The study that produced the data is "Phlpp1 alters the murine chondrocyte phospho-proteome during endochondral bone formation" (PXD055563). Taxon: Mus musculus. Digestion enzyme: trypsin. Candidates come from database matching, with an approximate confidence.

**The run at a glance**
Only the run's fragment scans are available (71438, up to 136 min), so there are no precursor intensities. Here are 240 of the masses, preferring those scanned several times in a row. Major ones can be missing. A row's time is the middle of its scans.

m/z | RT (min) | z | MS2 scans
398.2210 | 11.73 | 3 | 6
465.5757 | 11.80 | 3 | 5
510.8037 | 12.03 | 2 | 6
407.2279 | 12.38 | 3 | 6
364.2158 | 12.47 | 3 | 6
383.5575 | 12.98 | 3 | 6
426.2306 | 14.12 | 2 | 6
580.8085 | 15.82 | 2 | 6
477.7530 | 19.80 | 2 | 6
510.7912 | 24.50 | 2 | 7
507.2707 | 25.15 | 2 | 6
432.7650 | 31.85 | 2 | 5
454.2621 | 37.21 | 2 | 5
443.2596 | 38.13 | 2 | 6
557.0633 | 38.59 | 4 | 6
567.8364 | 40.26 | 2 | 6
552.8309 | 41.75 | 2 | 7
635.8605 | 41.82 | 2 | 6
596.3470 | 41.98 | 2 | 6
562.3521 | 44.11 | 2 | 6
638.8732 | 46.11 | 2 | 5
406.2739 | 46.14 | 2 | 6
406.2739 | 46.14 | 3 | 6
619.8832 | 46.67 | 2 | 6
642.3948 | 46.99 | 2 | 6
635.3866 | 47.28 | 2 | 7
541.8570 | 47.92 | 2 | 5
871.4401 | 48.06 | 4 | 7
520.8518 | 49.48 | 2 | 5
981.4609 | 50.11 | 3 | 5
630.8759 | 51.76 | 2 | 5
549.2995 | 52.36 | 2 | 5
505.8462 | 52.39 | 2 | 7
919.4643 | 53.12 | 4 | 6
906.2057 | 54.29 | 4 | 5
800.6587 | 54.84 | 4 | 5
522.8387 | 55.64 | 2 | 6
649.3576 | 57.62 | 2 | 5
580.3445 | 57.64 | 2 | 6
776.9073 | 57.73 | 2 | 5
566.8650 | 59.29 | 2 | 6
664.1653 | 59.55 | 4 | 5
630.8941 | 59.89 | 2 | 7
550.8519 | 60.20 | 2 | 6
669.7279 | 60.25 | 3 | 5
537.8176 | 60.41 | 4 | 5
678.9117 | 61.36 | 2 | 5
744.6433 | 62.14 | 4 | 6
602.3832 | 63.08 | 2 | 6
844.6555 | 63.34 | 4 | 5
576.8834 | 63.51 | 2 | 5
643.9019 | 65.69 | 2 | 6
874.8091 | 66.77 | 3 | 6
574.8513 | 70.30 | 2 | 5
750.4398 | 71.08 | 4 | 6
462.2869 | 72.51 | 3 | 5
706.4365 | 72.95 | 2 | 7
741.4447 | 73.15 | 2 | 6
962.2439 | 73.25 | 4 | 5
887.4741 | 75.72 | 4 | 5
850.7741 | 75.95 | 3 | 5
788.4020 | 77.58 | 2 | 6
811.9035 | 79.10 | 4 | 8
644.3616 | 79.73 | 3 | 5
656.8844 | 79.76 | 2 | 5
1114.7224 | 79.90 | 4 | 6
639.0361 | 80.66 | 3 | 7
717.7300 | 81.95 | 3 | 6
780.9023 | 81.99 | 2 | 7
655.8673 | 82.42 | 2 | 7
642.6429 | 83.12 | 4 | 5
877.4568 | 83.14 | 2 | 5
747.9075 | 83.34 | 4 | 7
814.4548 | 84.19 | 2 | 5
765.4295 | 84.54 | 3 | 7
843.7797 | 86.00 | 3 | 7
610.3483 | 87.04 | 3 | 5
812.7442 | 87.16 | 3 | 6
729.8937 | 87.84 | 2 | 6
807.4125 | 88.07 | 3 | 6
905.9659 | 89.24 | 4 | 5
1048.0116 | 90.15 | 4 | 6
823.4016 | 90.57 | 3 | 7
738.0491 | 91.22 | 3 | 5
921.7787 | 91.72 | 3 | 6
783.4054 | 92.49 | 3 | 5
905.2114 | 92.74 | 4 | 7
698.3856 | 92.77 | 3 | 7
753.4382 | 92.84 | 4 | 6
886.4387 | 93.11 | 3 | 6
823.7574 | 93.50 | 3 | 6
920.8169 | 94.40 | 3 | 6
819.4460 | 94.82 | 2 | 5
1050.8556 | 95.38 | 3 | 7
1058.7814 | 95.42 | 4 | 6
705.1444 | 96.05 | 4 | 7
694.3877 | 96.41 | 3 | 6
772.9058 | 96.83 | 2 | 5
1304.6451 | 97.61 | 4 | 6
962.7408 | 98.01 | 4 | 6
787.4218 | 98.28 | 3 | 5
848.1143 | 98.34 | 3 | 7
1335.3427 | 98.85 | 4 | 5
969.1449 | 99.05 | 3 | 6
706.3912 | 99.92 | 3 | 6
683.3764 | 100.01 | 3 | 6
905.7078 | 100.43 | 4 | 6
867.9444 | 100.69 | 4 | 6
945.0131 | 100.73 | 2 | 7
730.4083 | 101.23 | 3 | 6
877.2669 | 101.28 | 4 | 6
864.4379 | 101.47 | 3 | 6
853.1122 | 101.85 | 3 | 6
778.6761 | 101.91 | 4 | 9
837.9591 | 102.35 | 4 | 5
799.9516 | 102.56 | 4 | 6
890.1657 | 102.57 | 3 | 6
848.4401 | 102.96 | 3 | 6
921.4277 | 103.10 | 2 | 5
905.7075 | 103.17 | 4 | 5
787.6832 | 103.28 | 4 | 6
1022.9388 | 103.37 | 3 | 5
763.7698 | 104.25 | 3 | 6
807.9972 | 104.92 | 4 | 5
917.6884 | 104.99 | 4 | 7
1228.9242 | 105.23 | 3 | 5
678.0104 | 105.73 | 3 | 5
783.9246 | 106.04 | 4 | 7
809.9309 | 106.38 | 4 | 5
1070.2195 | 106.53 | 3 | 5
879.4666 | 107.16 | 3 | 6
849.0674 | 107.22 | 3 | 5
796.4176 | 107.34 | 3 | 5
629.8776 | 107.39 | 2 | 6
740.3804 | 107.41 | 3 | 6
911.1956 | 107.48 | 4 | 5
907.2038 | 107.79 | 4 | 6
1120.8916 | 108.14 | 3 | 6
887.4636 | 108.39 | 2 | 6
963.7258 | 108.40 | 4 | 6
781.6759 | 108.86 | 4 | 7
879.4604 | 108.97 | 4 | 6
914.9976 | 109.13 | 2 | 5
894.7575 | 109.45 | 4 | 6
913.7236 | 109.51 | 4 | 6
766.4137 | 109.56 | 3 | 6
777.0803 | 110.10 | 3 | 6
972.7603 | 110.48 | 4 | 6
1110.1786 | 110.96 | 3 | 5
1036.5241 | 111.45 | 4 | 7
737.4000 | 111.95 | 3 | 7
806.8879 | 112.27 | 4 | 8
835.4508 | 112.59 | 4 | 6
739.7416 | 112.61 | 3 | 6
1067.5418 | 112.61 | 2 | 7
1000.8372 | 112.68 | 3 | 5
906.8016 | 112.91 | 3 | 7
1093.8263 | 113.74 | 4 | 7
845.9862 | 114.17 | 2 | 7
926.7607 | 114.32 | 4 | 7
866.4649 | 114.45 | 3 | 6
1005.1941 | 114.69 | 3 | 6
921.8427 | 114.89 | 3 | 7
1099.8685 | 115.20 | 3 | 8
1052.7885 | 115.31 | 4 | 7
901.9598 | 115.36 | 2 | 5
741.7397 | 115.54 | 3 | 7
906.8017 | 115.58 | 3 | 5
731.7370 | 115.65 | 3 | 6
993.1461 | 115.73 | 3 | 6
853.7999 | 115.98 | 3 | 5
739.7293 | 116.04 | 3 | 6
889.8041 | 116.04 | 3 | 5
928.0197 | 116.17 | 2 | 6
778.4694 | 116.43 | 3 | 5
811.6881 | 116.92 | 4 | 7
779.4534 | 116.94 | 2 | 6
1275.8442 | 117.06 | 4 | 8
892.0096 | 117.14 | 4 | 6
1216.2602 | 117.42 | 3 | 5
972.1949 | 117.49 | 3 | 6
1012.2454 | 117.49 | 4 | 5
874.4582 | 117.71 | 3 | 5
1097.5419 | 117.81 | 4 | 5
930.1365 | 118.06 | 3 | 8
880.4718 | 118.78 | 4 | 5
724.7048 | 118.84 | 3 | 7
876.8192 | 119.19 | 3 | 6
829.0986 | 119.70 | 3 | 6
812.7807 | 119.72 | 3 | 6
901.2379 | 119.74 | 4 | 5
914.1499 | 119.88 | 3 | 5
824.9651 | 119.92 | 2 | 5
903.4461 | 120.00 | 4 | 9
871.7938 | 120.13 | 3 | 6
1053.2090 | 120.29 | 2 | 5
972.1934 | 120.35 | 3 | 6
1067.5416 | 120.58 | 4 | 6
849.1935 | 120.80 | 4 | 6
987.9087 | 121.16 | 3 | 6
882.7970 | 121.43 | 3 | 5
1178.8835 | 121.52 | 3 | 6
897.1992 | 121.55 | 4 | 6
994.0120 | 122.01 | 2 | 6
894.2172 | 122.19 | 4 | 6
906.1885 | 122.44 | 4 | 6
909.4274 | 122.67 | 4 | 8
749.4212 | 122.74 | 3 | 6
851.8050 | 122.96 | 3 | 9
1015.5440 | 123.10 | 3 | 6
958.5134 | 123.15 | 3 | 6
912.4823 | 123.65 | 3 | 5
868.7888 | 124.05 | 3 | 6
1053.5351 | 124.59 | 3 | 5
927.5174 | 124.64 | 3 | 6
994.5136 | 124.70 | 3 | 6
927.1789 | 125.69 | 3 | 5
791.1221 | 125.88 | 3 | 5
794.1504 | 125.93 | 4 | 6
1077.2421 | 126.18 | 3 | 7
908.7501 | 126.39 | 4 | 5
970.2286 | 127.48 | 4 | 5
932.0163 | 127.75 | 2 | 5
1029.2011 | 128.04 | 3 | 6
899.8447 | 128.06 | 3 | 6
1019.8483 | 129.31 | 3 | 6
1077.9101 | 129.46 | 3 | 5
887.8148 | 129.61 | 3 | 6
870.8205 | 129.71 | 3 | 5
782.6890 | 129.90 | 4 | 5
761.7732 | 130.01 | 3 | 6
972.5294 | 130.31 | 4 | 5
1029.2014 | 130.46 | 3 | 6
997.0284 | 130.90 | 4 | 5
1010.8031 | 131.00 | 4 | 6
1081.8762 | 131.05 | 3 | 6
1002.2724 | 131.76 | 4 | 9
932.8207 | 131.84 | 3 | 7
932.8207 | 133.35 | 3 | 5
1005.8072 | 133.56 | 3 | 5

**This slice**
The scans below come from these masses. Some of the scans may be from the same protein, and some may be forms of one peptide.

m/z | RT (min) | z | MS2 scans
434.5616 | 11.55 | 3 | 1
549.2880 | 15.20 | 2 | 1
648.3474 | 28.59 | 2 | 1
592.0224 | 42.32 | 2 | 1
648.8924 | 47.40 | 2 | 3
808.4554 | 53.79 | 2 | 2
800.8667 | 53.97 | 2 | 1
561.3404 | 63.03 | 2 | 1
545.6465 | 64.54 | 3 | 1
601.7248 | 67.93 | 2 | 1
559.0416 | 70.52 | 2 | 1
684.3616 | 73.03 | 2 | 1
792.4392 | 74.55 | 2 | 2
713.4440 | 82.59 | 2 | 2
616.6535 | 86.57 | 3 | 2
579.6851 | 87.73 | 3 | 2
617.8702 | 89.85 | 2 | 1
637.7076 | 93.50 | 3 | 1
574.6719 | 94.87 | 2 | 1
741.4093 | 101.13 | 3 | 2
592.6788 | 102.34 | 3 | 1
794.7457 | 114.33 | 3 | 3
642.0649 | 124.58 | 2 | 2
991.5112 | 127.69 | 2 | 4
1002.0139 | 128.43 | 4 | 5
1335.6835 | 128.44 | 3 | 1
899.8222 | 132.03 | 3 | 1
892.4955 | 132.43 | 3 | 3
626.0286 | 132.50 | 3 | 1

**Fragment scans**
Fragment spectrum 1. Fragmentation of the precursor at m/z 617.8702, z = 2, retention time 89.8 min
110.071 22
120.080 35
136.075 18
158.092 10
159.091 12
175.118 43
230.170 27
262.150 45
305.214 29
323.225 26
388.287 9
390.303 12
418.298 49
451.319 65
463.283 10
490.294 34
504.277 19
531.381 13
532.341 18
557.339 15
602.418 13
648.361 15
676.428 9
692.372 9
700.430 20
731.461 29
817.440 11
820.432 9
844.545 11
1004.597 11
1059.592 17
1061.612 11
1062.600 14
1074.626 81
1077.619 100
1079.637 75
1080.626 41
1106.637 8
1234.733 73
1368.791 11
Top hit: [+304.2071]-LIAELESR (99%)
Source protein: Surfeit locus protein 1 (Surf1, P09925)
Interpreted peaks:
110.071 22 ?
120.080 35 ?
136.075 18 ?
158.092 10 y1-NH3
159.091 12 ?
175.118 43 y1
230.170 27 ?
262.150 45 y2
305.214 29 whole tag
323.225 26 ?
388.287 9 ?
390.303 12 a1
418.298 49 b1
451.319 65 ?
463.283 10 ?
490.294 34 ?
504.277 19 y4
531.381 13 b2
532.341 18 ?
557.339 15 ?
602.418 13 b3
648.361 15 ?
676.428 9 ?
692.372 9 ?
700.430 20 ?
731.461 29 b4
817.440 11 y7
820.432 9 ?
844.545 11 b5
1004.597 11 ?
1059.592 17 ?
1061.612 11 ?
1062.600 14 ?
1074.626 81 ?
1077.619 100 ?
1079.637 75 ?
1080.626 41 ?
1106.637 8 ?
1234.733 73 p
1368.791 11 ?

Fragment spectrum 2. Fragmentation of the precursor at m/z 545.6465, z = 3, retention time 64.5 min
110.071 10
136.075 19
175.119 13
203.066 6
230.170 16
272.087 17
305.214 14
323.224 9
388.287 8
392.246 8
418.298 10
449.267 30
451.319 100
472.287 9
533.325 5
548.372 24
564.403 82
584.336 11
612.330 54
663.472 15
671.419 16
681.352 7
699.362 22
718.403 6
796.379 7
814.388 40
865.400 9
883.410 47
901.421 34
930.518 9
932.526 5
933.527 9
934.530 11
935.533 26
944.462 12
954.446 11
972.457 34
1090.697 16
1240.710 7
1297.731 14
Top hit: [+304.2071]-SGYSDSAVLK[+304.2071] (99%)
Source protein: Matrin-3 (Matr3, Q8K310)
Interpreted peaks:
110.071 10 ?
136.075 19 Y immonium
175.119 13 ?
203.066 6 SD internal
230.170 16 ?
272.087 17 ?
305.214 14 whole tag
323.224 9 ?
388.287 8 ?
392.246 8 b1
418.298 10 ?
449.267 30 b2
451.319 100 y1
472.287 9 ?
533.325 5 ?
548.372 24 ?
564.403 82 y2
584.336 11 a3
612.330 54 b3
663.472 15 y3
671.419 16 ?
681.352 7 b4-H2O
699.362 22 b4
718.403 6 ?
796.379 7 b5-H2O
814.388 40 b5
865.400 9 ?
883.410 47 b6-H2O
901.421 34 b6
930.518 9 ?
932.526 5 ?
933.527 9 ?
934.530 11 ?
935.533 26 ?
944.462 12 a7
954.446 11 b7-H2O
972.457 34 b7
1090.697 16 ?
1240.710 7 ?
1297.731 14 ?

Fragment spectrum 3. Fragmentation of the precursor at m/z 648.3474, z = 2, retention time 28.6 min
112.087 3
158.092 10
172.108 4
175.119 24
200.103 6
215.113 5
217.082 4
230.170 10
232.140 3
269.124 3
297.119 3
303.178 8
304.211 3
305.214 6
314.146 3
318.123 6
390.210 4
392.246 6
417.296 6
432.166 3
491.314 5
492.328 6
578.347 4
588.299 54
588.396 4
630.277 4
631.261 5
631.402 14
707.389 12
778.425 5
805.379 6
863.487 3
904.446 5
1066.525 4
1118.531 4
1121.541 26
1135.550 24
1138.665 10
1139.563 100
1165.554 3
Top hit: [+304.2071]-SVSEAQSAGR (99%)
Source protein: Armadillo repeat containing, X-linked 4 (Armcx4, E9PWM3)
Interpreted peaks:
112.087 3 R-NH3 immonium
158.092 10 y1-NH3
172.108 4 ?
175.119 24 y1
200.103 6 ?
215.113 5 y2-NH3
217.082 4 ?
230.170 10 ?
232.140 3 y2
269.124 3 ?
297.119 3 ?
303.178 8 y3
304.211 3 ?
305.214 6 whole tag
314.146 3 ?
318.123 6 ?
390.210 4 y4
392.246 6 b1
417.296 6 ?
432.166 3 ?
491.314 5 b2
492.328 6 ?
578.347 4 b3
588.299 54 ?
588.396 4 ?
630.277 4 ?
631.261 5 ?
631.402 14 ?
707.389 12 b4
778.425 5 b5
805.379 6 y8
863.487 3 ?
904.446 5 y9
1066.525 4 ?
1118.531 4 ?
1121.541 26 ?
1135.550 24 ?
1138.665 10 ?
1139.563 100 ?
1165.554 3 ?

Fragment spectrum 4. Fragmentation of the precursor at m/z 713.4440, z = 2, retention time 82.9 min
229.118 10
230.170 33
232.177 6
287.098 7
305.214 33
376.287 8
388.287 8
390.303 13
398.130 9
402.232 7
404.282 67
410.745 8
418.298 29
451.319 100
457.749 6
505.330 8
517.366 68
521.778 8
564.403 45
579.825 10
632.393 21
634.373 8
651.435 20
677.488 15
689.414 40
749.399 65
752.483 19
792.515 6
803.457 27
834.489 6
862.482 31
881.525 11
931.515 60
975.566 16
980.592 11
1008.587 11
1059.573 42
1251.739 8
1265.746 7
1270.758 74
Top hit: [+304.2071]-LSEDIIK[+304.2071] (85%)
Source protein: Isoform 2 of Inhibitor of nuclear factor kappa-B kinase-interacting protein (Ikbip, Q9DBZ1-2) (or a close relative)
Interpreted peaks:
229.118 10 ?
230.170 33 ?
232.177 6 ?
287.098 7 ?
305.214 33 whole tag
376.287 8 ?
388.287 8 ?
390.303 13 a1
398.130 9 ?
402.232 7 ?
404.282 67 ?
410.745 8 ?
418.298 29 b1
451.319 100 y1
457.749 6 ?
505.330 8 b2
517.366 68 ?
521.778 8 ?
564.403 45 y2
579.825 10 ?
632.393 21 ?
634.373 8 b3
651.435 20 ?
677.488 15 y3
689.414 40 ?
749.399 65 b4
752.483 19 ?
792.515 6 y4
803.457 27 ?
834.489 6 a5
862.482 31 b5
881.525 11 ?
931.515 60 ?
975.566 16 b6
980.592 11 ?
1008.587 11 y6
1059.573 42 ?
1251.739 8 ?
1265.746 7 ?
1270.758 74 ?

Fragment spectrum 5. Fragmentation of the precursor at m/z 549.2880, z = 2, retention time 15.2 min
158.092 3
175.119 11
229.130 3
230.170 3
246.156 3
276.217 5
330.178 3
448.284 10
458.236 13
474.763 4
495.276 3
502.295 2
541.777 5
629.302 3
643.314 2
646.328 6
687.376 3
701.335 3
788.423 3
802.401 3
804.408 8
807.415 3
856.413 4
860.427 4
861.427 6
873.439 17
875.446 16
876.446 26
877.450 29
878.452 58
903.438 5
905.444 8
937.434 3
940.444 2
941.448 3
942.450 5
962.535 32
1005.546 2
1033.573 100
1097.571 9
Top hit: [+304.2071]-M[+15.9949]NQGTAR (90%)
Source protein: Matrin-3 (Matr3, Q8K310)
Interpreted peaks:
158.092 3 y1-NH3
175.119 11 y1
229.130 3 y2-NH3
230.170 3 ?
246.156 3 y2
276.217 5 ?
330.178 3 y3-NH3
448.284 10 ?
458.236 13 ?
474.763 4 ?
495.276 3 ?
502.295 2 b2-CH4SO
541.777 5 ?
629.302 3 y6-NH3
643.314 2 ?
646.328 6 y6
687.376 3 b4-CH4SO
701.335 3 ?
788.423 3 b5-CH4SO
802.401 3 ?
804.408 8 ?
807.415 3 ?
856.413 4 ?
860.427 4 ?
861.427 6 ?
873.439 17 ?
875.446 16 ?
876.446 26 ?
877.450 29 ?
878.452 58 ?
903.438 5 ?
905.444 8 b6-H2O
937.434 3 ?
940.444 2 ?
941.448 3 ?
942.450 5 ?
962.535 32 ?
1005.546 2 ?
1033.573 100 ?
1097.571 9 p

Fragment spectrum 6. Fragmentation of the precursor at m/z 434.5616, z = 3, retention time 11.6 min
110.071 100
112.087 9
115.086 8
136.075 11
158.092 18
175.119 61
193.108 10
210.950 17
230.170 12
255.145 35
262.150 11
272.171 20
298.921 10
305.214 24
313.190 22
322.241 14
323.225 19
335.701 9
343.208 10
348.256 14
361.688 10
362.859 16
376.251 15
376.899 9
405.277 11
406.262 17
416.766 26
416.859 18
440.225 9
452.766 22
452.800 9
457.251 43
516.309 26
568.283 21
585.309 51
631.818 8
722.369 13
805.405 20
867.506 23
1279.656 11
Top hit: [+304.2071]-QM[+15.9949]HQNAPR (99%)
Source protein: Bromodomain and WD repeat-containing protein 1 (Brwd1, Q921C3)
Interpreted peaks:
110.071 100 H immonium
112.087 9 R-NH3 immonium
115.086 8 ?
136.075 11 ?
158.092 18 y1-NH3
175.119 61 y1
193.108 10 ?
210.950 17 ?
230.170 12 ?
255.145 35 y2-NH3
262.150 11 ?
272.171 20 y2
298.921 10 ?
305.214 24 whole tag
313.190 22 ?
322.241 14 ?
323.225 19 ?
335.701 9 ?
343.208 10 y3
348.256 14 ?
361.688 10 y6++
362.859 16 ?
376.251 15 ?
376.899 9 ?
405.277 11 a1
406.262 17 ?
416.766 26 ?
416.859 18 ?
440.225 9 y4-NH3
452.766 22 ?
452.800 9 ?
457.251 43 y4
516.309 26 b2-CH4SO
568.283 21 y5-NH3
585.309 51 y5
631.818 8 ?
722.369 13 y6
805.405 20 y7-CH4SO
867.506 23 ?
1279.656 11 ?

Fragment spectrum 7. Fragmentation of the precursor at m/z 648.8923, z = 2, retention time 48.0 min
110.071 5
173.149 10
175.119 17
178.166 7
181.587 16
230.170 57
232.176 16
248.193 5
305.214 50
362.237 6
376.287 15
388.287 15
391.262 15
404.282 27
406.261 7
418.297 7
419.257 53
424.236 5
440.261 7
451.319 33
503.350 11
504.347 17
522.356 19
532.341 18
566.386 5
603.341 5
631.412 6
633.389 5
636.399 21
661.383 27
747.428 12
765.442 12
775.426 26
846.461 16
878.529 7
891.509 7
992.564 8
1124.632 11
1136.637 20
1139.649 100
Top hit: [+304.2071]-GGIEGGAK[+304.2071] (99%)
Source protein: UPF0415 protein C7orf25 homolog (Q91WD4)
Interpreted peaks:
110.071 5 ?
173.149 10 ?
175.119 17 ?
178.166 7 ?
181.587 16 ?
230.170 57 ?
232.176 16 ?
248.193 5 ?
305.214 50 whole tag
362.237 6 b1
376.287 15 ?
388.287 15 ?
391.262 15 a2
404.282 27 ?
406.261 7 ?
418.297 7 ?
419.257 53 b2
424.236 5 ?
440.261 7 ?
451.319 33 y1
503.350 11 ?
504.347 17 a3
522.356 19 y2
532.341 18 b3
566.386 5 ?
603.341 5 ?
631.412 6 ?
633.389 5 a4
636.399 21 y4
661.383 27 b4
747.428 12 y5-H2O
765.442 12 y5
775.426 26 b6
846.461 16 b7
878.529 7 y6
891.509 7 ?
992.564 8 ?
1124.632 11 ?
1136.637 20 ?
1139.649 100 ?

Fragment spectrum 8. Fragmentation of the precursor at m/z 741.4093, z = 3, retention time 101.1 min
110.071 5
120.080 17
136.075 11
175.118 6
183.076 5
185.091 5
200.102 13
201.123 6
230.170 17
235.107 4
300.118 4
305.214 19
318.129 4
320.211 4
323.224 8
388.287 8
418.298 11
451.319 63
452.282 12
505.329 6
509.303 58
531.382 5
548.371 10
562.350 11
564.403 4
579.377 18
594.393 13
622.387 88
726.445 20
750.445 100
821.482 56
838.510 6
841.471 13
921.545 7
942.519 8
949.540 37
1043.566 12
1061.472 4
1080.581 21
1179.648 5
Top hit: [+304.2071]-FGIQAQMVTTDFQK[+304.2071] (99%)
Source protein: Proteasome subunit beta type-3 (Psmb3, Q9R1P1)
Interpreted peaks:
110.071 5 ?
120.080 17 F immonium
136.075 11 ?
175.118 6 ?
183.076 5 ?
185.091 5 ?
200.102 13 QA internal
201.123 6 VT internal
230.170 17 ?
235.107 4 ?
300.118 4 TTD-H2O internal
305.214 19 whole tag
318.129 4 TTD internal
320.211 4 ?
323.224 8 ?
388.287 8 ?
418.298 11 ?
451.319 63 y1
452.282 12 b1
505.329 6 ?
509.303 58 b2
531.382 5 ?
548.371 10 ?
562.350 11 y2-NH3
564.403 4 ?
579.377 18 y2
594.393 13 a3
622.387 88 b3
726.445 20 y3
750.445 100 b4
821.482 56 b5
838.510 6 ?
841.471 13 y4
921.545 7 a6
942.519 8 y5
949.540 37 b6
1043.566 12 y6
1061.472 4 ?
1080.581 21 b7
1179.648 5 b8

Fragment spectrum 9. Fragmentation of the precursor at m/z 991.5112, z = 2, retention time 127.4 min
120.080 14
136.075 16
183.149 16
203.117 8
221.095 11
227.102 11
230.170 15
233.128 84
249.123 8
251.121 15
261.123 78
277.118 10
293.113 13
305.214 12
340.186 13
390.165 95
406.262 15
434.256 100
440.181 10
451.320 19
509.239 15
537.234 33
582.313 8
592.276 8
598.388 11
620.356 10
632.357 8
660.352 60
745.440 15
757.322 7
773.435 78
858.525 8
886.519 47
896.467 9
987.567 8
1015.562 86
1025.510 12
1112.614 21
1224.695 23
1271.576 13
Top hit: [+304.2071]-EPELLEPIPYEFMA (99%)
Source protein: Large ribosomal subunit protein eL21 (Rpl21, O09167)
Interpreted peaks:
120.080 14 F immonium
136.075 16 Y immonium
183.149 16 ?
203.117 8 ?
221.095 11 y2
227.102 11 PE internal
230.170 15 ?
233.128 84 PY-CO internal
249.123 8 EF-CO internal
251.121 15 ?
261.123 78 PY internal
277.118 10 EF internal
293.113 13 YE internal
305.214 12 whole tag
340.186 13 PEL internal
390.165 95 PYE internal
406.262 15 a1
434.256 100 b1
440.181 10 YEF internal
451.320 19 ?
509.239 15 ?
537.234 33 PYEF internal
582.313 8 PELLE internal
592.276 8 ?
598.388 11 ?
620.356 10 ?
632.357 8 a3
660.352 60 b3
745.440 15 a4
757.322 7 y6
773.435 78 b4
858.525 8 a5
886.519 47 b5
896.467 9 ?
987.567 8 a6
1015.562 86 b6
1025.510 12 ?
1112.614 21 b7
1224.695 23 ?
1271.576 13 ?

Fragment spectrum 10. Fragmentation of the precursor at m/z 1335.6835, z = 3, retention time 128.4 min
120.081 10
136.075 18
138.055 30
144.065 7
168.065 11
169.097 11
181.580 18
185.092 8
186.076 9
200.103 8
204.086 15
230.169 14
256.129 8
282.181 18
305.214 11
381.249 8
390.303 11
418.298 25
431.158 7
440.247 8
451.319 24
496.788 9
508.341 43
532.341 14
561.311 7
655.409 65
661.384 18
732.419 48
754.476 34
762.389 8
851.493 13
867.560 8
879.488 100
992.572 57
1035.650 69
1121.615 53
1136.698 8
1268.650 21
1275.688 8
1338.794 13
Top hit: [+304.2071]-INEAFIEM[+15.9949]ATTEDAQAAVDYYTTTPALVFGK[+304.2071] (99%)
Source protein: Matrin-3 (Matr3, Q8K310)
Interpreted peaks:
120.081 10 F immonium
136.075 18 Y immonium
138.055 30 ?
144.065 7 ?
168.065 11 ?
169.097 11 PA internal
181.580 18 ?
185.092 8 ?
186.076 9 ?
200.103 8 AQ internal
204.086 15 ?
230.169 14 ?
256.129 8 ?
282.181 18 PAL internal
305.214 11 whole tag
381.249 8 PALV internal
390.303 11 a1
418.298 25 b1
431.158 7 ?
440.247 8 ?
451.319 24 y1
496.788 9 ?
508.341 43 y2
532.341 14 b2
561.311 7 ?
655.409 65 y3
661.384 18 b3
732.419 48 b4
754.476 34 y4
762.389 8 ?
851.493 13 a5
867.560 8 y5
879.488 100 b5
992.572 57 b6
1035.650 69 y7
1121.615 53 b7
1136.698 8 y8
1268.650 21 b8
1275.688 8 b9-CH4SO
1338.794 13 y10

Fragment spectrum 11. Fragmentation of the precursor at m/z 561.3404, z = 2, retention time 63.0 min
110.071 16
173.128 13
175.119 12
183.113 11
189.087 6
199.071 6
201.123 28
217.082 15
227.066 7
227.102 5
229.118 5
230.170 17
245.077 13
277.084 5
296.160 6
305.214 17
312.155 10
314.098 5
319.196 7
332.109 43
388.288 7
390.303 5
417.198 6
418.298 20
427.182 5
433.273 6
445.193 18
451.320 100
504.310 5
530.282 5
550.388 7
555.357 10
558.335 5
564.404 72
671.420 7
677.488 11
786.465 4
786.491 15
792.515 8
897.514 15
Compared with scan 4, this peptide measures about 304.21 Da lighter. The peaks in common include that scan's y1, y2, y3 and y4. Moved by the same mass: that scan's b2 to 201.12, b4 to 445.19.
Top hit: LSEDIIK[+304.2071] (90%)
Source protein: Isoform 2 of Inhibitor of nuclear factor kappa-B kinase-interacting protein (Ikbip, Q9DBZ1-2) (or a close relative)
Interpreted peaks:
110.071 16 ?
173.128 13 a2
175.119 12 ?
183.113 11 b2-H2O
189.087 6 SE-CO internal
199.071 6 SE-H2O internal
201.123 28 b2
217.082 15 SE internal
227.066 7 ED-H2O internal
227.102 5 ?
229.118 5 DI internal
230.170 17 ?
245.077 13 ED internal
277.084 5 ?
296.160 6 ?
305.214 17 whole tag
312.155 10 b3-H2O
314.098 5 SED-H2O internal
319.196 7 ?
332.109 43 SED internal
388.288 7 ?
390.303 5 ?
417.198 6 a4
418.298 20 ?
427.182 5 b4-H2O
433.273 6 ?
445.193 18 b4
451.320 100 y1
504.310 5 ?
530.282 5 ?
550.388 7 ?
555.357 10 ?
558.335 5 ?
564.404 72 y2
671.420 7 ?
677.488 11 y3
786.465 4 ?
786.491 15 ?
792.515 8 y4
897.514 15 ?

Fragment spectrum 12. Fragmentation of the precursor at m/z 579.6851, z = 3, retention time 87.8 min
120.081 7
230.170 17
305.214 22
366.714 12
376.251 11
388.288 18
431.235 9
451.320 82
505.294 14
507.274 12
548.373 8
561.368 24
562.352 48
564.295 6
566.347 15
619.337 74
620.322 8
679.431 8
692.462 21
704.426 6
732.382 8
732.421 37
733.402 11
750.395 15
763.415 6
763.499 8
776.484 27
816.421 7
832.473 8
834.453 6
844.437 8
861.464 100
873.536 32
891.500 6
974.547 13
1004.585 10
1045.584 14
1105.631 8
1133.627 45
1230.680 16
Top hit: [+304.2071]-AENLELAIQK[+304.2071] (99%)
Source protein: Paladin (Pald1, P70261)
Interpreted peaks:
120.081 7 ?
230.170 17 ?
305.214 22 whole tag
366.714 12 ?
376.251 11 b1
388.288 18 ?
431.235 9 ?
451.320 82 y1
505.294 14 b2
507.274 12 ?
548.373 8 ?
561.368 24 y2-H2O
562.352 48 y2-NH3
564.295 6 ?
566.347 15 ?
619.337 74 b3
620.322 8 ?
679.431 8 ?
692.462 21 y3
704.426 6 a4
732.382 8 ?
732.421 37 b4
733.402 11 ?
750.395 15 ?
763.415 6 ?
763.499 8 y4
776.484 27 ?
816.421 7 ?
832.473 8 ?
834.453 6 ?
844.437 8 b5-NH3
861.464 100 b5
873.536 32 ?
891.500 6 ?
974.547 13 b6
1004.585 10 ?
1045.584 14 b7
1105.631 8 ?
1133.627 45 ?
1230.680 16 ?

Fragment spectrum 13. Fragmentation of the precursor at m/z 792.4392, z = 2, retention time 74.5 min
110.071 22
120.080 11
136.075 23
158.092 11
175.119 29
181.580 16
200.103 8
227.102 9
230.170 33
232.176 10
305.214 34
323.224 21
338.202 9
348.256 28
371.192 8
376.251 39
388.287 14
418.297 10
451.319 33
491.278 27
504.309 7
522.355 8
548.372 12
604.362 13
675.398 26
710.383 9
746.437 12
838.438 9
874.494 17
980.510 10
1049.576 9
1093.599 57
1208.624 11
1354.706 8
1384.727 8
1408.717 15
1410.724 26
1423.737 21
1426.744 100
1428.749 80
Top hit: [+304.2071]-ADLAAQYTTIGR (99%)
Source protein: N-sulfoglucosamine sulfohydrolase (Sgsh, Q9JHK6)
Interpreted peaks:
110.071 22 ?
120.080 11 ?
136.075 23 Y immonium
158.092 11 y1-NH3
175.119 29 y1
181.580 16 ?
200.103 8 ?
227.102 9 ?
230.170 33 ?
232.176 10 ?
305.214 34 whole tag
323.224 21 ?
338.202 9 ?
348.256 28 a1
371.192 8 DLAA internal
376.251 39 b1
388.287 14 ?
418.297 10 ?
451.319 33 ?
491.278 27 b2
504.309 7 ?
522.355 8 ?
548.372 12 ?
604.362 13 b3
675.398 26 b4
710.383 9 y6
746.437 12 b5
838.438 9 y7
874.494 17 b6
980.510 10 y9
1049.576 9 ?
1093.599 57 y10
1208.624 11 y11
1354.706 8 ?
1384.727 8 ?
1408.717 15 ?
1410.724 26 ?
1423.737 21 ?
1426.744 100 ?
1428.749 80 ?

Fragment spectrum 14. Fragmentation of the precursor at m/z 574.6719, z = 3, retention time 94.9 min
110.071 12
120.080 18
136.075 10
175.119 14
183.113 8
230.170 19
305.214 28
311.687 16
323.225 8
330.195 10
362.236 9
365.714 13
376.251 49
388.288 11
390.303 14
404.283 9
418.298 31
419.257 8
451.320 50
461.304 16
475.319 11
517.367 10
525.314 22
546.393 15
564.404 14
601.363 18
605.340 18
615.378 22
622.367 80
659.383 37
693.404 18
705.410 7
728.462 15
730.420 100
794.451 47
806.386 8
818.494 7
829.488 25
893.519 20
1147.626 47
Top hit: [+304.2071]-APWAVVTAPPGPVR (99%)
Source protein: Methyl-CpG-binding domain protein 1 (Mbd1, Q9Z2E2)
Interpreted peaks:
110.071 12 ?
120.080 18 ?
136.075 10 ?
175.119 14 y1
183.113 8 ?
230.170 19 ?
305.214 28 whole tag
311.687 16 y6++
323.225 8 ?
330.195 10 ?
362.236 9 ?
365.714 13 ?
376.251 49 b1
388.288 11 ?
390.303 14 ?
404.283 9 ?
418.298 31 ?
419.257 8 ?
451.320 50 ?
461.304 16 ?
475.319 11 ?
517.367 10 ?
525.314 22 y5
546.393 15 ?
564.404 14 ?
601.363 18 ?
605.340 18 y6-NH3
615.378 22 ?
622.367 80 y6
659.383 37 b3
693.404 18 y7
705.410 7 ?
728.462 15 ?
730.420 100 b4
794.451 47 y8
806.386 8 ?
818.494 7 ?
829.488 25 b5
893.519 20 y9
1147.626 47 ?

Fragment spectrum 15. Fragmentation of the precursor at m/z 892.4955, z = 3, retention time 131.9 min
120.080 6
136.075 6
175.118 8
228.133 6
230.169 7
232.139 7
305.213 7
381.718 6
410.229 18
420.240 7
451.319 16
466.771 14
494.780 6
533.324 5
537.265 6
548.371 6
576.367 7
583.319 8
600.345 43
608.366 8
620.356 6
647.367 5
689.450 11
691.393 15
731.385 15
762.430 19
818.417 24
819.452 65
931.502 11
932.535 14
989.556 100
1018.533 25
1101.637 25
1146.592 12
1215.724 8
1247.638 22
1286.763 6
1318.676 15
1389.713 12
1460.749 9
Top hit: [+304.2071]-DLSAAGIGLLAAATQSLSMPASLGR (99%)
Source protein: Matrin-3 (Matr3, Q8K310)
Interpreted peaks:
120.080 6 ?
136.075 6 ?
175.118 8 y1
228.133 6 GIG internal
230.169 7 ?
232.139 7 y2
305.213 7 whole tag
381.718 6 ?
410.229 18 ?
420.240 7 b1
451.319 16 ?
466.771 14 ?
494.780 6 ?
533.324 5 b2
537.265 6 ?
548.371 6 ?
576.367 7 ?
583.319 8 y6-NH3
600.345 43 y6
608.366 8 ?
620.356 6 b3
647.367 5 ?
689.450 11 ?
691.393 15 b4
731.385 15 y7
762.430 19 b5
818.417 24 y8
819.452 65 b6
931.502 11 y9
932.535 14 b7
989.556 100 b8
1018.533 25 y10
1101.637 25 ?
1146.592 12 y11
1215.724 8 b10
1247.638 22 y12
1286.763 6 b11
1318.676 15 y13
1389.713 12 y14
1460.749 9 y15

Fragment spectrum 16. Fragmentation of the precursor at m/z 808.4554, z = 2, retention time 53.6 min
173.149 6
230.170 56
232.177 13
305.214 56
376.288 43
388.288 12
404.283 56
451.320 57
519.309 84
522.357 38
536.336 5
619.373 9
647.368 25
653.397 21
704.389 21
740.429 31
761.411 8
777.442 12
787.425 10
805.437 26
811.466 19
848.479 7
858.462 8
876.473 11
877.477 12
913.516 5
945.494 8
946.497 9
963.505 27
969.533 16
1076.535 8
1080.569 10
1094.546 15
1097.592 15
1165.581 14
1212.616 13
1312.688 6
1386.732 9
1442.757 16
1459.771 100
Top hit: [+304.2071]-VDQGTASMAK[+304.2071] (99%)
Source protein: Isoform 2 of Inhibitor of nuclear factor kappa-B kinase-interacting protein (Ikbip, Q9DBZ1-2)
Interpreted peaks:
173.149 6 ?
230.170 56 ?
232.177 13 ?
305.214 56 whole tag
376.288 43 a1
388.288 12 ?
404.283 56 b1
451.320 57 y1
519.309 84 b2
522.357 38 y2
536.336 5 ?
619.373 9 a3
647.368 25 b3
653.397 21 y3
704.389 21 b4
740.429 31 y4
761.411 8 ?
777.442 12 a5
787.425 10 b5-H2O
805.437 26 b5
811.466 19 y5
848.479 7 a6
858.462 8 b6-H2O
876.473 11 b6
877.477 12 b6 13C
913.516 5 ?
945.494 8 b7-H2O
946.497 9 b7-H2O 13C
963.505 27 b7
969.533 16 y7
1076.535 8 b8-H2O
1080.569 10 y8-NH3
1094.546 15 b8
1097.592 15 y8
1165.581 14 b9
1212.616 13 y9
1312.688 6 ?
1386.732 9 ?
1442.757 16 ?
1459.771 100 ?

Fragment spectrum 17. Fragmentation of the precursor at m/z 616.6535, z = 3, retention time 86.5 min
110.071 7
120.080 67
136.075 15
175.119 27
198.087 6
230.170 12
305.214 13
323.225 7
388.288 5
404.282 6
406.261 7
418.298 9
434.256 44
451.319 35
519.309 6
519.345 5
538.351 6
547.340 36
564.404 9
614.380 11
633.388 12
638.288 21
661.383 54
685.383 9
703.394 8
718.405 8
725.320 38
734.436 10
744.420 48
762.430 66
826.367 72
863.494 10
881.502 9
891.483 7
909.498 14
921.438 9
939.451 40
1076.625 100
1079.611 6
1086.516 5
Top hit: [+304.2071]-EINTFLTSGNYER (99%)
Source protein: GPI alpha-1,2-mannosyltransferase 3 (Pigb, Q9JJQ0)
Interpreted peaks:
110.071 7 ?
120.080 67 F immonium
136.075 15 Y immonium
175.119 27 y1
198.087 6 ?
230.170 12 ?
305.214 13 whole tag
323.225 7 ?
388.288 5 ?
404.282 6 ?
406.261 7 a1
418.298 9 ?
434.256 44 b1
451.319 35 ?
519.309 6 ?
519.345 5 a2
538.351 6 ?
547.340 36 b2
564.404 9 ?
614.380 11 ?
633.388 12 a3
638.288 21 y5
661.383 54 b3
685.383 9 ?
703.394 8 ?
718.405 8 ?
725.320 38 y6
734.436 10 a4
744.420 48 b4-H2O
762.430 66 b4
826.367 72 y7
863.494 10 ?
881.502 9 a5
891.483 7 b5-H2O
909.498 14 b5
921.438 9 y8-H2O
939.451 40 y8
1076.625 100 ?
1079.611 6 ?
1086.516 5 y9

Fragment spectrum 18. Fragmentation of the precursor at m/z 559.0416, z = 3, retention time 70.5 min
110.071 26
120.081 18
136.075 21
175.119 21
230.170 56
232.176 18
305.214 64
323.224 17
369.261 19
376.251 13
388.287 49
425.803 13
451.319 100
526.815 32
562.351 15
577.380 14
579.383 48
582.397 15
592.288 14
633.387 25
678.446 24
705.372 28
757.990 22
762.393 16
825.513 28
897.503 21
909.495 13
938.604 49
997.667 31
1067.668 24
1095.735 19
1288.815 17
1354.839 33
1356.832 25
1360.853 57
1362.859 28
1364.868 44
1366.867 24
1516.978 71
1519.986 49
Top hit: no confident match

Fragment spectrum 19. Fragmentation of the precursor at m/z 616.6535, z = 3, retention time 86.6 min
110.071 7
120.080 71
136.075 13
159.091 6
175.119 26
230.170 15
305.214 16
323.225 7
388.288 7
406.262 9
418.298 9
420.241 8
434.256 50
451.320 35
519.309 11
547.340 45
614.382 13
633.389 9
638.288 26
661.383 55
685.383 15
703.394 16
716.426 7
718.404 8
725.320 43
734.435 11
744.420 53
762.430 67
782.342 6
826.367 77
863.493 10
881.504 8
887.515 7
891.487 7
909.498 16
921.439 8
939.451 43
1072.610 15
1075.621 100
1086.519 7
Same precursor as scan 17 and at about the same time. Shared peaks include scan 17's b4, b5, y1, y5, y6, y7, y8 and y9.
Top hit: [+304.2071]-EINTFLTSGNYER (99%)
Source protein: GPI alpha-1,2-mannosyltransferase 3 (Pigb, Q9JJQ0)
Interpreted peaks:
110.071 7 ?
120.080 71 F immonium
136.075 13 Y immonium
159.091 6 ?
175.119 26 y1
230.170 15 ?
305.214 16 whole tag
323.225 7 ?
388.288 7 ?
406.262 9 a1
418.298 9 ?
420.241 8 ?
434.256 50 b1
451.320 35 ?
519.309 11 ?
547.340 45 b2
614.382 13 ?
633.389 9 a3
638.288 26 y5
661.383 55 b3
685.383 15 ?
703.394 16 ?
716.426 7 ?
718.404 8 ?
725.320 43 y6
734.435 11 a4
744.420 53 b4-H2O
762.430 67 b4
782.342 6 ?
826.367 77 y7
863.493 10 ?
881.504 8 a5
887.515 7 ?
891.487 7 b5-H2O
909.498 16 b5
921.439 8 y8-H2O
939.451 43 y8
1072.610 15 ?
1075.621 100 ?
1086.519 7 y9

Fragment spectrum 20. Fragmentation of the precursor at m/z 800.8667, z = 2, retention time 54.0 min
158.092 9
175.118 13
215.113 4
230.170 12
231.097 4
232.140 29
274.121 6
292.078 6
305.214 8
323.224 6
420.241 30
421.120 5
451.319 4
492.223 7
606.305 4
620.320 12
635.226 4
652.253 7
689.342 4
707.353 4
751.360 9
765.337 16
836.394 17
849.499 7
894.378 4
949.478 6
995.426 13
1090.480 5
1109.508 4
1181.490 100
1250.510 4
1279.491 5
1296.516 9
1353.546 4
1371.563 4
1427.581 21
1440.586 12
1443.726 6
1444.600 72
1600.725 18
Top hit: [+304.2071]-N[+0.9840]GETELC[+57.0215]MEGR (99%)
Source protein: Activator of 90 kDa heat shock protein ATPase homolog 1 (Ahsa1, Q8BK64)
Interpreted peaks:
158.092 9 y1-NH3
175.118 13 y1
215.113 4 y2-NH3
230.170 12 ?
231.097 4 ET internal
232.140 29 y2
274.121 6 LC[+57.0215] internal
292.078 6 C[+57.0215]M internal
305.214 8 whole tag
323.224 6 ?
420.241 30 b1
421.120 5 C[+57.0215]ME internal
451.319 4 ?
492.223 7 y4
606.305 4 b3
620.320 12 ?
635.226 4 y5-NH3
652.253 7 y5
689.342 4 b4-H2O
707.353 4 b4
751.360 9 ?
765.337 16 y6
836.394 17 b5
849.499 7 ?
894.378 4 y7
949.478 6 b6
995.426 13 y8
1090.480 5 ?
1109.508 4 b7
1181.490 100 y10
1250.510 4 ?
1279.491 5 ?
1296.516 9 ?
1353.546 4 ?
1371.563 4 ?
1427.581 21 ?
1440.586 12 ?
1443.726 6 ?
1444.600 72 ?
1600.725 18 p

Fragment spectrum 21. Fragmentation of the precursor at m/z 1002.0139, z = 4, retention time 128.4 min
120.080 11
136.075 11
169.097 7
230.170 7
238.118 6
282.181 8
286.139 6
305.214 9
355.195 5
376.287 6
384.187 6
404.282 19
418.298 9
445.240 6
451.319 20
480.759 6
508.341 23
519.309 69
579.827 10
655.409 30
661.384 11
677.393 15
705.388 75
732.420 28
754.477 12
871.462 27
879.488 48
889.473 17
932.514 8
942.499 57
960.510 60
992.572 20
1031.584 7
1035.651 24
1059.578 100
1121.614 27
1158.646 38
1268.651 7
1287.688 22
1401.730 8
Same neutral mass as scan 10, in a different charge state and at about the same time. The peaks in common include that scan's b6, b7, b8, y1, y2, y3, y4 and y7.
Top hit: [+304.2071]-INEAFIEM[+15.9949]ATTEDAQAAVDYYTTTPALVFGK[+304.2071] (90%)
Source protein: Matrin-3 (Matr3, Q8K310)
Interpreted peaks:
120.080 11 F immonium
136.075 11 Y immonium
169.097 7 ?
230.170 7 ?
238.118 6 ?
282.181 8 PAL internal
286.139 6 AVD internal
305.214 9 whole tag
355.195 5 ?
376.287 6 ?
384.187 6 ?
404.282 19 ?
418.298 9 b1
445.240 6 ?
451.319 20 y1
480.759 6 ?
508.341 23 y2
519.309 69 ?
579.827 10 ?
655.409 30 y3
661.384 11 b3
677.393 15 ?
705.388 75 ?
732.420 28 b4
754.477 12 y4
871.462 27 ?
879.488 48 b5
889.473 17 ?
932.514 8 ?
942.499 57 ?
960.510 60 ?
992.572 20 b6
1031.584 7 ?
1035.651 24 y7
1059.578 100 ?
1121.614 27 b7
1158.646 38 ?
1268.651 7 b8
1287.688 22 ?
1401.730 8 ?

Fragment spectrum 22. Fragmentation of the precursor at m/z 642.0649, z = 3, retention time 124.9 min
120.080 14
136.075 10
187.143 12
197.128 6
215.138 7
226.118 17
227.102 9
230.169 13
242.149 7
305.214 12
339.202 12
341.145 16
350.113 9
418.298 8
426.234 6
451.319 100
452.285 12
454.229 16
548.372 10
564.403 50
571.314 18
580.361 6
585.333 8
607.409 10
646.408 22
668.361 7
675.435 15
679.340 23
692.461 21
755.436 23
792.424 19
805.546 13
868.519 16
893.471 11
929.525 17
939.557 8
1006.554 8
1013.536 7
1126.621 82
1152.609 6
Top hit: ITPENLPQILLQLK[+304.2071] (99%)
Source protein: Matrin-3 (Matr3, Q8K310)
Interpreted peaks:
120.080 14 ?
136.075 10 ?
187.143 12 a2
197.128 6 b2-H2O
215.138 7 b2
226.118 17 ?
227.102 9 ?
230.169 13 ?
242.149 7 ?
305.214 12 whole tag
339.202 12 LPQ internal
341.145 16 PEN internal
350.113 9 ?
418.298 8 ?
426.234 6 ?
451.319 100 y1
452.285 12 LPQI internal
454.229 16 PENL internal
548.372 10 ?
564.403 50 y2
571.314 18 ?
580.361 6 ?
585.333 8 ?
607.409 10 ?
646.408 22 ?
668.361 7 b6
675.435 15 y3-NH3
679.340 23 PENLPQ internal
692.461 21 y3
755.436 23 ?
792.424 19 ?
805.546 13 y4
868.519 16 ?
893.471 11 b8
929.525 17 ?
939.557 8 ?
1006.554 8 b9
1013.536 7 ?
1126.621 82 ?
1152.609 6 ?

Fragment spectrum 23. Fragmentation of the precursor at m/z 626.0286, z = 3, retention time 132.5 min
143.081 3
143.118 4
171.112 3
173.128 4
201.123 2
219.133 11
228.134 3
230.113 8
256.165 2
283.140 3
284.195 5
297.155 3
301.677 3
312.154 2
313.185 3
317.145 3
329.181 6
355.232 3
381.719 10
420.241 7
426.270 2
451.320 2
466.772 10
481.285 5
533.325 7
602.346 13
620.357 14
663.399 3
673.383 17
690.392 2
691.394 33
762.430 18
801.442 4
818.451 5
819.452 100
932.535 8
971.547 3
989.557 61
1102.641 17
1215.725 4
Relative to scan 15, this peptide measures about 799.40 Da lighter. The peaks in common include scan 15's b2, b3, b4, b5, b6, b7, b8 and b10. Shifted by that mass: that scan's y10 to 219.13 (y2 here).
Top hit: [+304.2071]-DLSAAGIGLLAAATQSL (99%)
Source protein: Matrin-3 (Matr3, Q8K310)
Interpreted peaks:
143.081 3 AA internal
143.118 4 GI-CO internal
171.112 3 GI internal
173.128 4 ?
201.123 2 y2-H2O
219.133 11 y2
228.134 3 GIG internal
230.113 8 TQ internal
256.165 2 LAA internal
283.140 3 ?
284.195 5 IGL internal
297.155 3 ?
301.677 3 ?
312.154 2 ?
313.185 3 AAGI internal
317.145 3 TQS internal
329.181 6 y3-H2O
355.232 3 GLLA internal
381.719 10 ?
420.241 7 b1
426.270 2 ?
451.320 2 ?
466.772 10 ?
481.285 5 ?
533.325 7 b2
602.346 13 b3-H2O
620.357 14 b3
663.399 3 a4
673.383 17 b4-H2O
690.392 2 ?
691.394 33 b4
762.430 18 b5
801.442 4 b6-H2O
818.451 5 ?
819.452 100 b6
932.535 8 b7
971.547 3 b8-H2O
989.557 61 b8
1102.641 17 b9
1215.725 4 b10

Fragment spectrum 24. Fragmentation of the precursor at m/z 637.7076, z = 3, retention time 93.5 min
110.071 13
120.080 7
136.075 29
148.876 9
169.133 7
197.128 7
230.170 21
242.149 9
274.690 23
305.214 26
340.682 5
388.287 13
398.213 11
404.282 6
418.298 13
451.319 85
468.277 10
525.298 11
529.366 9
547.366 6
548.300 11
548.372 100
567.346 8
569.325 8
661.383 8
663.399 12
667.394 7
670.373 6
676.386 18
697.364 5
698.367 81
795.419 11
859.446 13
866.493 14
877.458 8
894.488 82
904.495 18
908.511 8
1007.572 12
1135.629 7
Top hit: [+304.2071]-YTEPVIAGLDPK[+304.2071] (99%)
Source protein: Proteasome subunit beta type-3 (Psmb3, Q9R1P1)
Interpreted peaks:
110.071 13 ?
120.080 7 ?
136.075 29 Y immonium
148.876 9 ?
169.133 7 PV-CO internal
197.128 7 PV internal
230.170 21 ?
242.149 9 IAG internal
274.690 23 y2++
305.214 26 whole tag
340.682 5 ?
388.287 13 ?
398.213 11 ?
404.282 6 ?
418.298 13 ?
451.319 85 y1
468.277 10 b1
525.298 11 ?
529.366 9 ?
547.366 6 ?
548.300 11 ?
548.372 100 y2
567.346 8 ?
569.325 8 b2
661.383 8 ?
663.399 12 y3
667.394 7 ?
670.373 6 a3
676.386 18 ?
697.364 5 ?
698.367 81 b3
795.419 11 b4
859.446 13 ?
866.493 14 a5
877.458 8 ?
894.488 82 b5
904.495 18 ?
908.511 8 ?
1007.572 12 b6
1135.629 7 b8

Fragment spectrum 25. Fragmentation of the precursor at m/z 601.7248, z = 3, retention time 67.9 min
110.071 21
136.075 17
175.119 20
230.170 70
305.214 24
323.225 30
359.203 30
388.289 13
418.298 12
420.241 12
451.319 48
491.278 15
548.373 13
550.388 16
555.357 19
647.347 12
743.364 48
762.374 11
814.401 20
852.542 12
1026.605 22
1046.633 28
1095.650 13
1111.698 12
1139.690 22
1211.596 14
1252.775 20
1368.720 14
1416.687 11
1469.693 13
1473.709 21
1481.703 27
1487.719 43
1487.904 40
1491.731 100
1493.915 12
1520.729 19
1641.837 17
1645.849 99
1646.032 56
Top hit: [+304.2071]-K[+304.2071]DSSLIVK[+304.2071] with an M+1 precursor (85%)
Source protein: Stromelysin-1 (Mmp3, P28862)
Interpreted peaks:
110.071 21 ?
136.075 17 ?
175.119 20 ?
230.170 70 ?
305.214 24 whole tag
323.225 30 ?
359.203 30 ?
388.289 13 ?
418.298 12 ?
420.241 12 ?
451.319 48 y1
491.278 15 ?
548.373 13 ?
550.388 16 y2
555.357 19 ?
647.347 12 ?
743.364 48 ?
762.374 11 ?
814.401 20 ?
852.542 12 b2
1026.605 22 b4
1046.633 28 ?
1095.650 13 ?
1111.698 12 a5
1139.690 22 b5
1211.596 14 ?
1252.775 20 b6
1368.720 14 ?
1416.687 11 ?
1469.693 13 ?
1473.709 21 ?
1481.703 27 ?
1487.719 43 ?
1487.904 40 ?
1491.731 100 ?
1493.915 12 ?
1520.729 19 ?
1641.837 17 ?
1645.849 99 ?
1646.032 56 ?

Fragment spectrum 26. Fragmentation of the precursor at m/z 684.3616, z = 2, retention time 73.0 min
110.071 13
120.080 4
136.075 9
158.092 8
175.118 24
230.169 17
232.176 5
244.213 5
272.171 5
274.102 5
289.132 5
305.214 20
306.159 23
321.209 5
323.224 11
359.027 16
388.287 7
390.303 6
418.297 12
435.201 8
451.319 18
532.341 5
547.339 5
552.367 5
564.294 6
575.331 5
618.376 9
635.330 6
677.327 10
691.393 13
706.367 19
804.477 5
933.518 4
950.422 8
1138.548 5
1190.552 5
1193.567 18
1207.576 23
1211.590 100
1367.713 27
Top hit: [+304.2071]-ISGELEEMR (99%)
Source protein: Nesprin-3 (Syne3, Q4FZC9)
Interpreted peaks:
110.071 13 ?
120.080 4 ?
136.075 9 ?
158.092 8 y1-NH3
175.118 24 y1
230.169 17 ?
232.176 5 ?
244.213 5 ?
272.171 5 ?
274.102 5 SGE internal
289.132 5 y2-NH3
305.214 20 whole tag
306.159 23 y2
321.209 5 ?
323.224 11 ?
359.027 16 ?
388.287 7 ?
390.303 6 a1
418.297 12 b1
435.201 8 y3
451.319 18 ?
532.341 5 ?
547.339 5 ?
552.367 5 ?
564.294 6 ?
575.331 5 ?
618.376 9 ?
635.330 6 ?
677.327 10 y5
691.393 13 b4
706.367 19 ?
804.477 5 b5
933.518 4 b6
950.422 8 y8
1138.548 5 ?
1190.552 5 ?
1193.567 18 ?
1207.576 23 ?
1211.590 100 ?
1367.713 27 p

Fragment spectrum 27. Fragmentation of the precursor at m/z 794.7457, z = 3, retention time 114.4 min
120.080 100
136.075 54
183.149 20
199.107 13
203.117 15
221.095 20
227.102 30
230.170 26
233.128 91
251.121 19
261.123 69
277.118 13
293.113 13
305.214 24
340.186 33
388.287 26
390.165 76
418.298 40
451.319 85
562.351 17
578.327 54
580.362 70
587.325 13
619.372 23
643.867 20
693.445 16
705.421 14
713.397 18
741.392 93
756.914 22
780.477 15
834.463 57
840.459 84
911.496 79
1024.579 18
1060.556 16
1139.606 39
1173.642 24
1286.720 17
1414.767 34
Compared with scan 9, this peptide measures about 400.21 Da heavier. The peaks in common include scan 9's y2. Shifted by that mass: that scan's b1 to 834.46 (b5 here), b3 to 1060.56 (b7 here), b4 to 1173.64 (b8 here), b5 to 1286.72 (b9 here).
Top hit: TNGK[+304.2071]EPELLEPIPYEFMA (90%)
Source protein: Large ribosomal subunit protein eL21 (Rpl21, O09167)
Interpreted peaks:
120.080 100 F immonium
136.075 54 Y immonium
183.149 20 ?
199.107 13 ?
203.117 15 ?
221.095 20 y2
227.102 30 ?
230.170 26 ?
233.128 91 ?
251.121 19 ?
261.123 69 ?
277.118 13 ?
293.113 13 ?
305.214 24 whole tag
340.186 33 PEL internal
388.287 26 ?
390.165 76 PYE internal
418.298 40 ?
451.319 85 ?
562.351 17 ?
578.327 54 ?
580.362 70 ?
587.325 13 b8++
619.372 23 GK[+304.2071]E internal
643.867 20 b9++
693.445 16 ?
705.421 14 b4
713.397 18 ?
741.392 93 ?
756.914 22 b11++
780.477 15 ?
834.463 57 b5
840.459 84 ?
911.496 79 ?
1024.579 18 ?
1060.556 16 b7
1139.606 39 ?
1173.642 24 b8
1286.720 17 b9
1414.767 34 ?

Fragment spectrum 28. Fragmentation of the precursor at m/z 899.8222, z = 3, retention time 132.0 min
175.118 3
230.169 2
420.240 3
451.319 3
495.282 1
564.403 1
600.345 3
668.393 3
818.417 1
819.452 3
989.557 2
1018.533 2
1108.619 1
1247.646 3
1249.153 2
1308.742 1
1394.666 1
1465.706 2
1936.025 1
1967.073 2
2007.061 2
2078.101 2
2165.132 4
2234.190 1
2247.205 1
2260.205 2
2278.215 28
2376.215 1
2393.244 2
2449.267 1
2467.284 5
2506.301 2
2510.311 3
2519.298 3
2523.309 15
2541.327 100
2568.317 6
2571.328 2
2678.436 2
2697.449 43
Top hit: unidentified

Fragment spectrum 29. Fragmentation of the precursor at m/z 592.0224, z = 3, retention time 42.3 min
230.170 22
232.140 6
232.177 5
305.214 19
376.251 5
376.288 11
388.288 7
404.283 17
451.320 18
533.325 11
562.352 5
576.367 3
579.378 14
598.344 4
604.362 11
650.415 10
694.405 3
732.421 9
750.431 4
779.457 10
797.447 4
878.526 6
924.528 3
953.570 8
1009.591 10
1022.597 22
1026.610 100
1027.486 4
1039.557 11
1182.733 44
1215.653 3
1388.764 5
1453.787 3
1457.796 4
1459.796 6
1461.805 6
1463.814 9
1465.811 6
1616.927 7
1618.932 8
Top hit: [+304.2071]-VK[+304.2071]EN[+0.9840]DQK[+304.2071] (95%)
Source protein: Large ribosomal subunit protein eL21 (Rpl21, O09167)
Interpreted peaks:
230.170 22 ?
232.140 6 ?
232.177 5 ?
305.214 19 whole tag
376.251 5 ?
376.288 11 a1
388.288 7 ?
404.283 17 b1
451.320 18 y1
533.325 11 ?
562.352 5 y2-NH3
576.367 3 ?
579.378 14 y2
598.344 4 b5++
604.362 11 ?
650.415 10 ?
694.405 3 y3
732.421 9 ?
750.431 4 ?
779.457 10 ?
797.447 4 ?
878.526 6 ?
924.528 3 ?
953.570 8 ?
1009.591 10 ?
1022.597 22 ?
1026.610 100 ?
1027.486 4 ?
1039.557 11 ?
1182.733 44 ?
1215.653 3 ?
1388.764 5 ?
1453.787 3 ?
1457.796 4 ?
1459.796 6 ?
1461.805 6 ?
1463.814 9 ?
1465.811 6 ?
1616.927 7 ?
1618.932 8 ?

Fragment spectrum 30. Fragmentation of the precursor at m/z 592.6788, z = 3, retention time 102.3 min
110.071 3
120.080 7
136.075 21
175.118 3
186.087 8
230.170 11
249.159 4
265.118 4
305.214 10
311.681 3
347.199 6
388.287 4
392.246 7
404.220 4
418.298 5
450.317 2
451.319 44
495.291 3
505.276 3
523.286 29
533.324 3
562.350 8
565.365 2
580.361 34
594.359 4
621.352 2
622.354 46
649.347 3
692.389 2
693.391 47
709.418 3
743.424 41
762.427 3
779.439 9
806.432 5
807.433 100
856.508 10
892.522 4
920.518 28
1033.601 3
Top hit: [+304.2071]-SMVANLLYEK[+304.2071] (99%)
Source protein: Proteasome subunit beta type-3 (Psmb3, Q9R1P1)
Interpreted peaks:
110.071 3 ?
120.080 7 ?
136.075 21 Y immonium
175.118 3 ?
186.087 8 AN internal
230.170 11 ?
249.159 4 ?
265.118 4 ?
305.214 10 whole tag
311.681 3 ?
347.199 6 ?
388.287 4 ?
392.246 7 b1
404.220 4 ?
418.298 5 ?
450.317 2 ?
451.319 44 y1
495.291 3 a2
505.276 3 b2-H2O
523.286 29 b2
533.324 3 ?
562.350 8 y2-H2O
565.365 2 ?
580.361 34 y2
594.359 4 a3
621.352 2 ?
622.354 46 b3
649.347 3 ?
692.389 2 ?
693.391 47 b4
709.418 3 ?
743.424 41 y3
762.427 3 ?
779.439 9 a5
806.432 5 ?
807.433 100 b5
856.508 10 y4
892.522 4 a6
920.518 28 b6
1033.601 3 b7

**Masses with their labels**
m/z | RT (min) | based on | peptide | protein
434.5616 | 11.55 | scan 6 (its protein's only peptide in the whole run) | [+304.2071]-QM[+15.9949]HQNAPR | Brwd1 (rests on one peptide)
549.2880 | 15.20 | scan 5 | [+304.2071]-M[+15.9949]NQGTAR | Matr3
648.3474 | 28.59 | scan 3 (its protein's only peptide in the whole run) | [+304.2071]-SVSEAQSAGR | Armcx4 (rests on one peptide)
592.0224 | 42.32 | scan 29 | [+304.2071]-VK[+304.2071]EN[+0.9840]DQK[+304.2071] | Rpl21
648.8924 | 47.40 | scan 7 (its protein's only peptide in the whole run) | [+304.2071]-GGIEGGAK[+304.2071] | UPF0415 protein C7orf25 homolog (Q91WD4) (rests on one peptide)
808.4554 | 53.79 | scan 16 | [+304.2071]-VDQGTASMAK[+304.2071] | Ikbip
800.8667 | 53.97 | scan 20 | [+304.2071]-N[+0.9840]GETELC[+57.0215]MEGR | Ahsa1
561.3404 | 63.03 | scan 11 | LSEDIIK[+304.2071] | Ikbip (or a close relative)
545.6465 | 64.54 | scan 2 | [+304.2071]-SGYSDSAVLK[+304.2071] | Matr3
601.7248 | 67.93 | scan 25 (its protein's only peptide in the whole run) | [+304.2071]-K[+304.2071]DSSLIVK[+304.2071] with an M+1 precursor | Mmp3 (rests on one peptide)
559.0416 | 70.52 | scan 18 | no label | -
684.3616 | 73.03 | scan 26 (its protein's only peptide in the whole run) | [+304.2071]-ISGELEEMR | Syne3 (rests on one peptide)
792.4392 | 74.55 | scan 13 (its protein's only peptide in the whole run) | [+304.2071]-ADLAAQYTTIGR | Sgsh (rests on one peptide)
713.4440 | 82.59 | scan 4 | [+304.2071]-LSEDIIK[+304.2071] | Ikbip (or a close relative)
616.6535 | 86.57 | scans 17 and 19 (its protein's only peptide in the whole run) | [+304.2071]-EINTFLTSGNYER | Pigb (rests on one peptide)
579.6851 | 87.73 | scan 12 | [+304.2071]-AENLELAIQK[+304.2071] | Pald1
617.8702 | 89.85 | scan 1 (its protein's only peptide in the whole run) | [+304.2071]-LIAELESR | Surf1 (rests on one peptide)
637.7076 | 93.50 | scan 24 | [+304.2071]-YTEPVIAGLDPK[+304.2071] | Psmb3
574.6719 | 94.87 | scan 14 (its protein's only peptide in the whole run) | [+304.2071]-APWAVVTAPPGPVR | Mbd1 (rests on one peptide)
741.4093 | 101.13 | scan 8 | [+304.2071]-FGIQAQMVTTDFQK[+304.2071] | Psmb3
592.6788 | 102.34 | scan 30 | [+304.2071]-SMVANLLYEK[+304.2071] | Psmb3
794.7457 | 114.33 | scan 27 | TNGK[+304.2071]EPELLEPIPYEFMA | Rpl21
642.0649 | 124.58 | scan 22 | ITPENLPQILLQLK[+304.2071] | Matr3
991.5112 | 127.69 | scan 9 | [+304.2071]-EPELLEPIPYEFMA | Rpl21
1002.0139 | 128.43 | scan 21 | [+304.2071]-INEAFIEM[+15.9949]ATTEDAQAAVDYYTTTPALVFGK[+304.2071] | Matr3
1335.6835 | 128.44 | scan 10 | [+304.2071]-INEAFIEM[+15.9949]ATTEDAQAAVDYYTTTPALVFGK[+304.2071] | Matr3
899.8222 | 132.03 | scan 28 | no label | -
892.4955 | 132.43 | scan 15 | [+304.2071]-DLSAAGIGLLAAATQSLSMPASLGR | Matr3
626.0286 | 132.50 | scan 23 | [+304.2071]-DLSAAGIGLLAAATQSL | Matr3

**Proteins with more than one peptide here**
- Scans 2, 5, 10, 15, 21, 22 and 23: 6 peptides of Matrin-3 (Matr3, Q8K310). These scans cover residues 20-51, 133-146, 434-464 and 506-515 of its 846 residues.
- Scans 4, 11 and 16: 2 peptides of Isoform 2 of Inhibitor of nuclear factor kappa-B kinase-interacting protein (Ikbip, Q9DBZ1-2). These scans cover residues 147-163 of its 345 residues. 1 of the peptides could also come from a close relative.
- Scans 8, 24 and 30: 3 peptides of Proteasome subunit beta type-3 (Psmb3, Q9R1P1). These scans cover residues 28-41, 89-98 and 104-115 of its 205 residues.
- Scans 9, 27 and 29: 3 peptides of Large ribosomal subunit protein eL21 (Rpl21, O09167). These scans cover residues 109-115 and 143-160 of its 160 residues.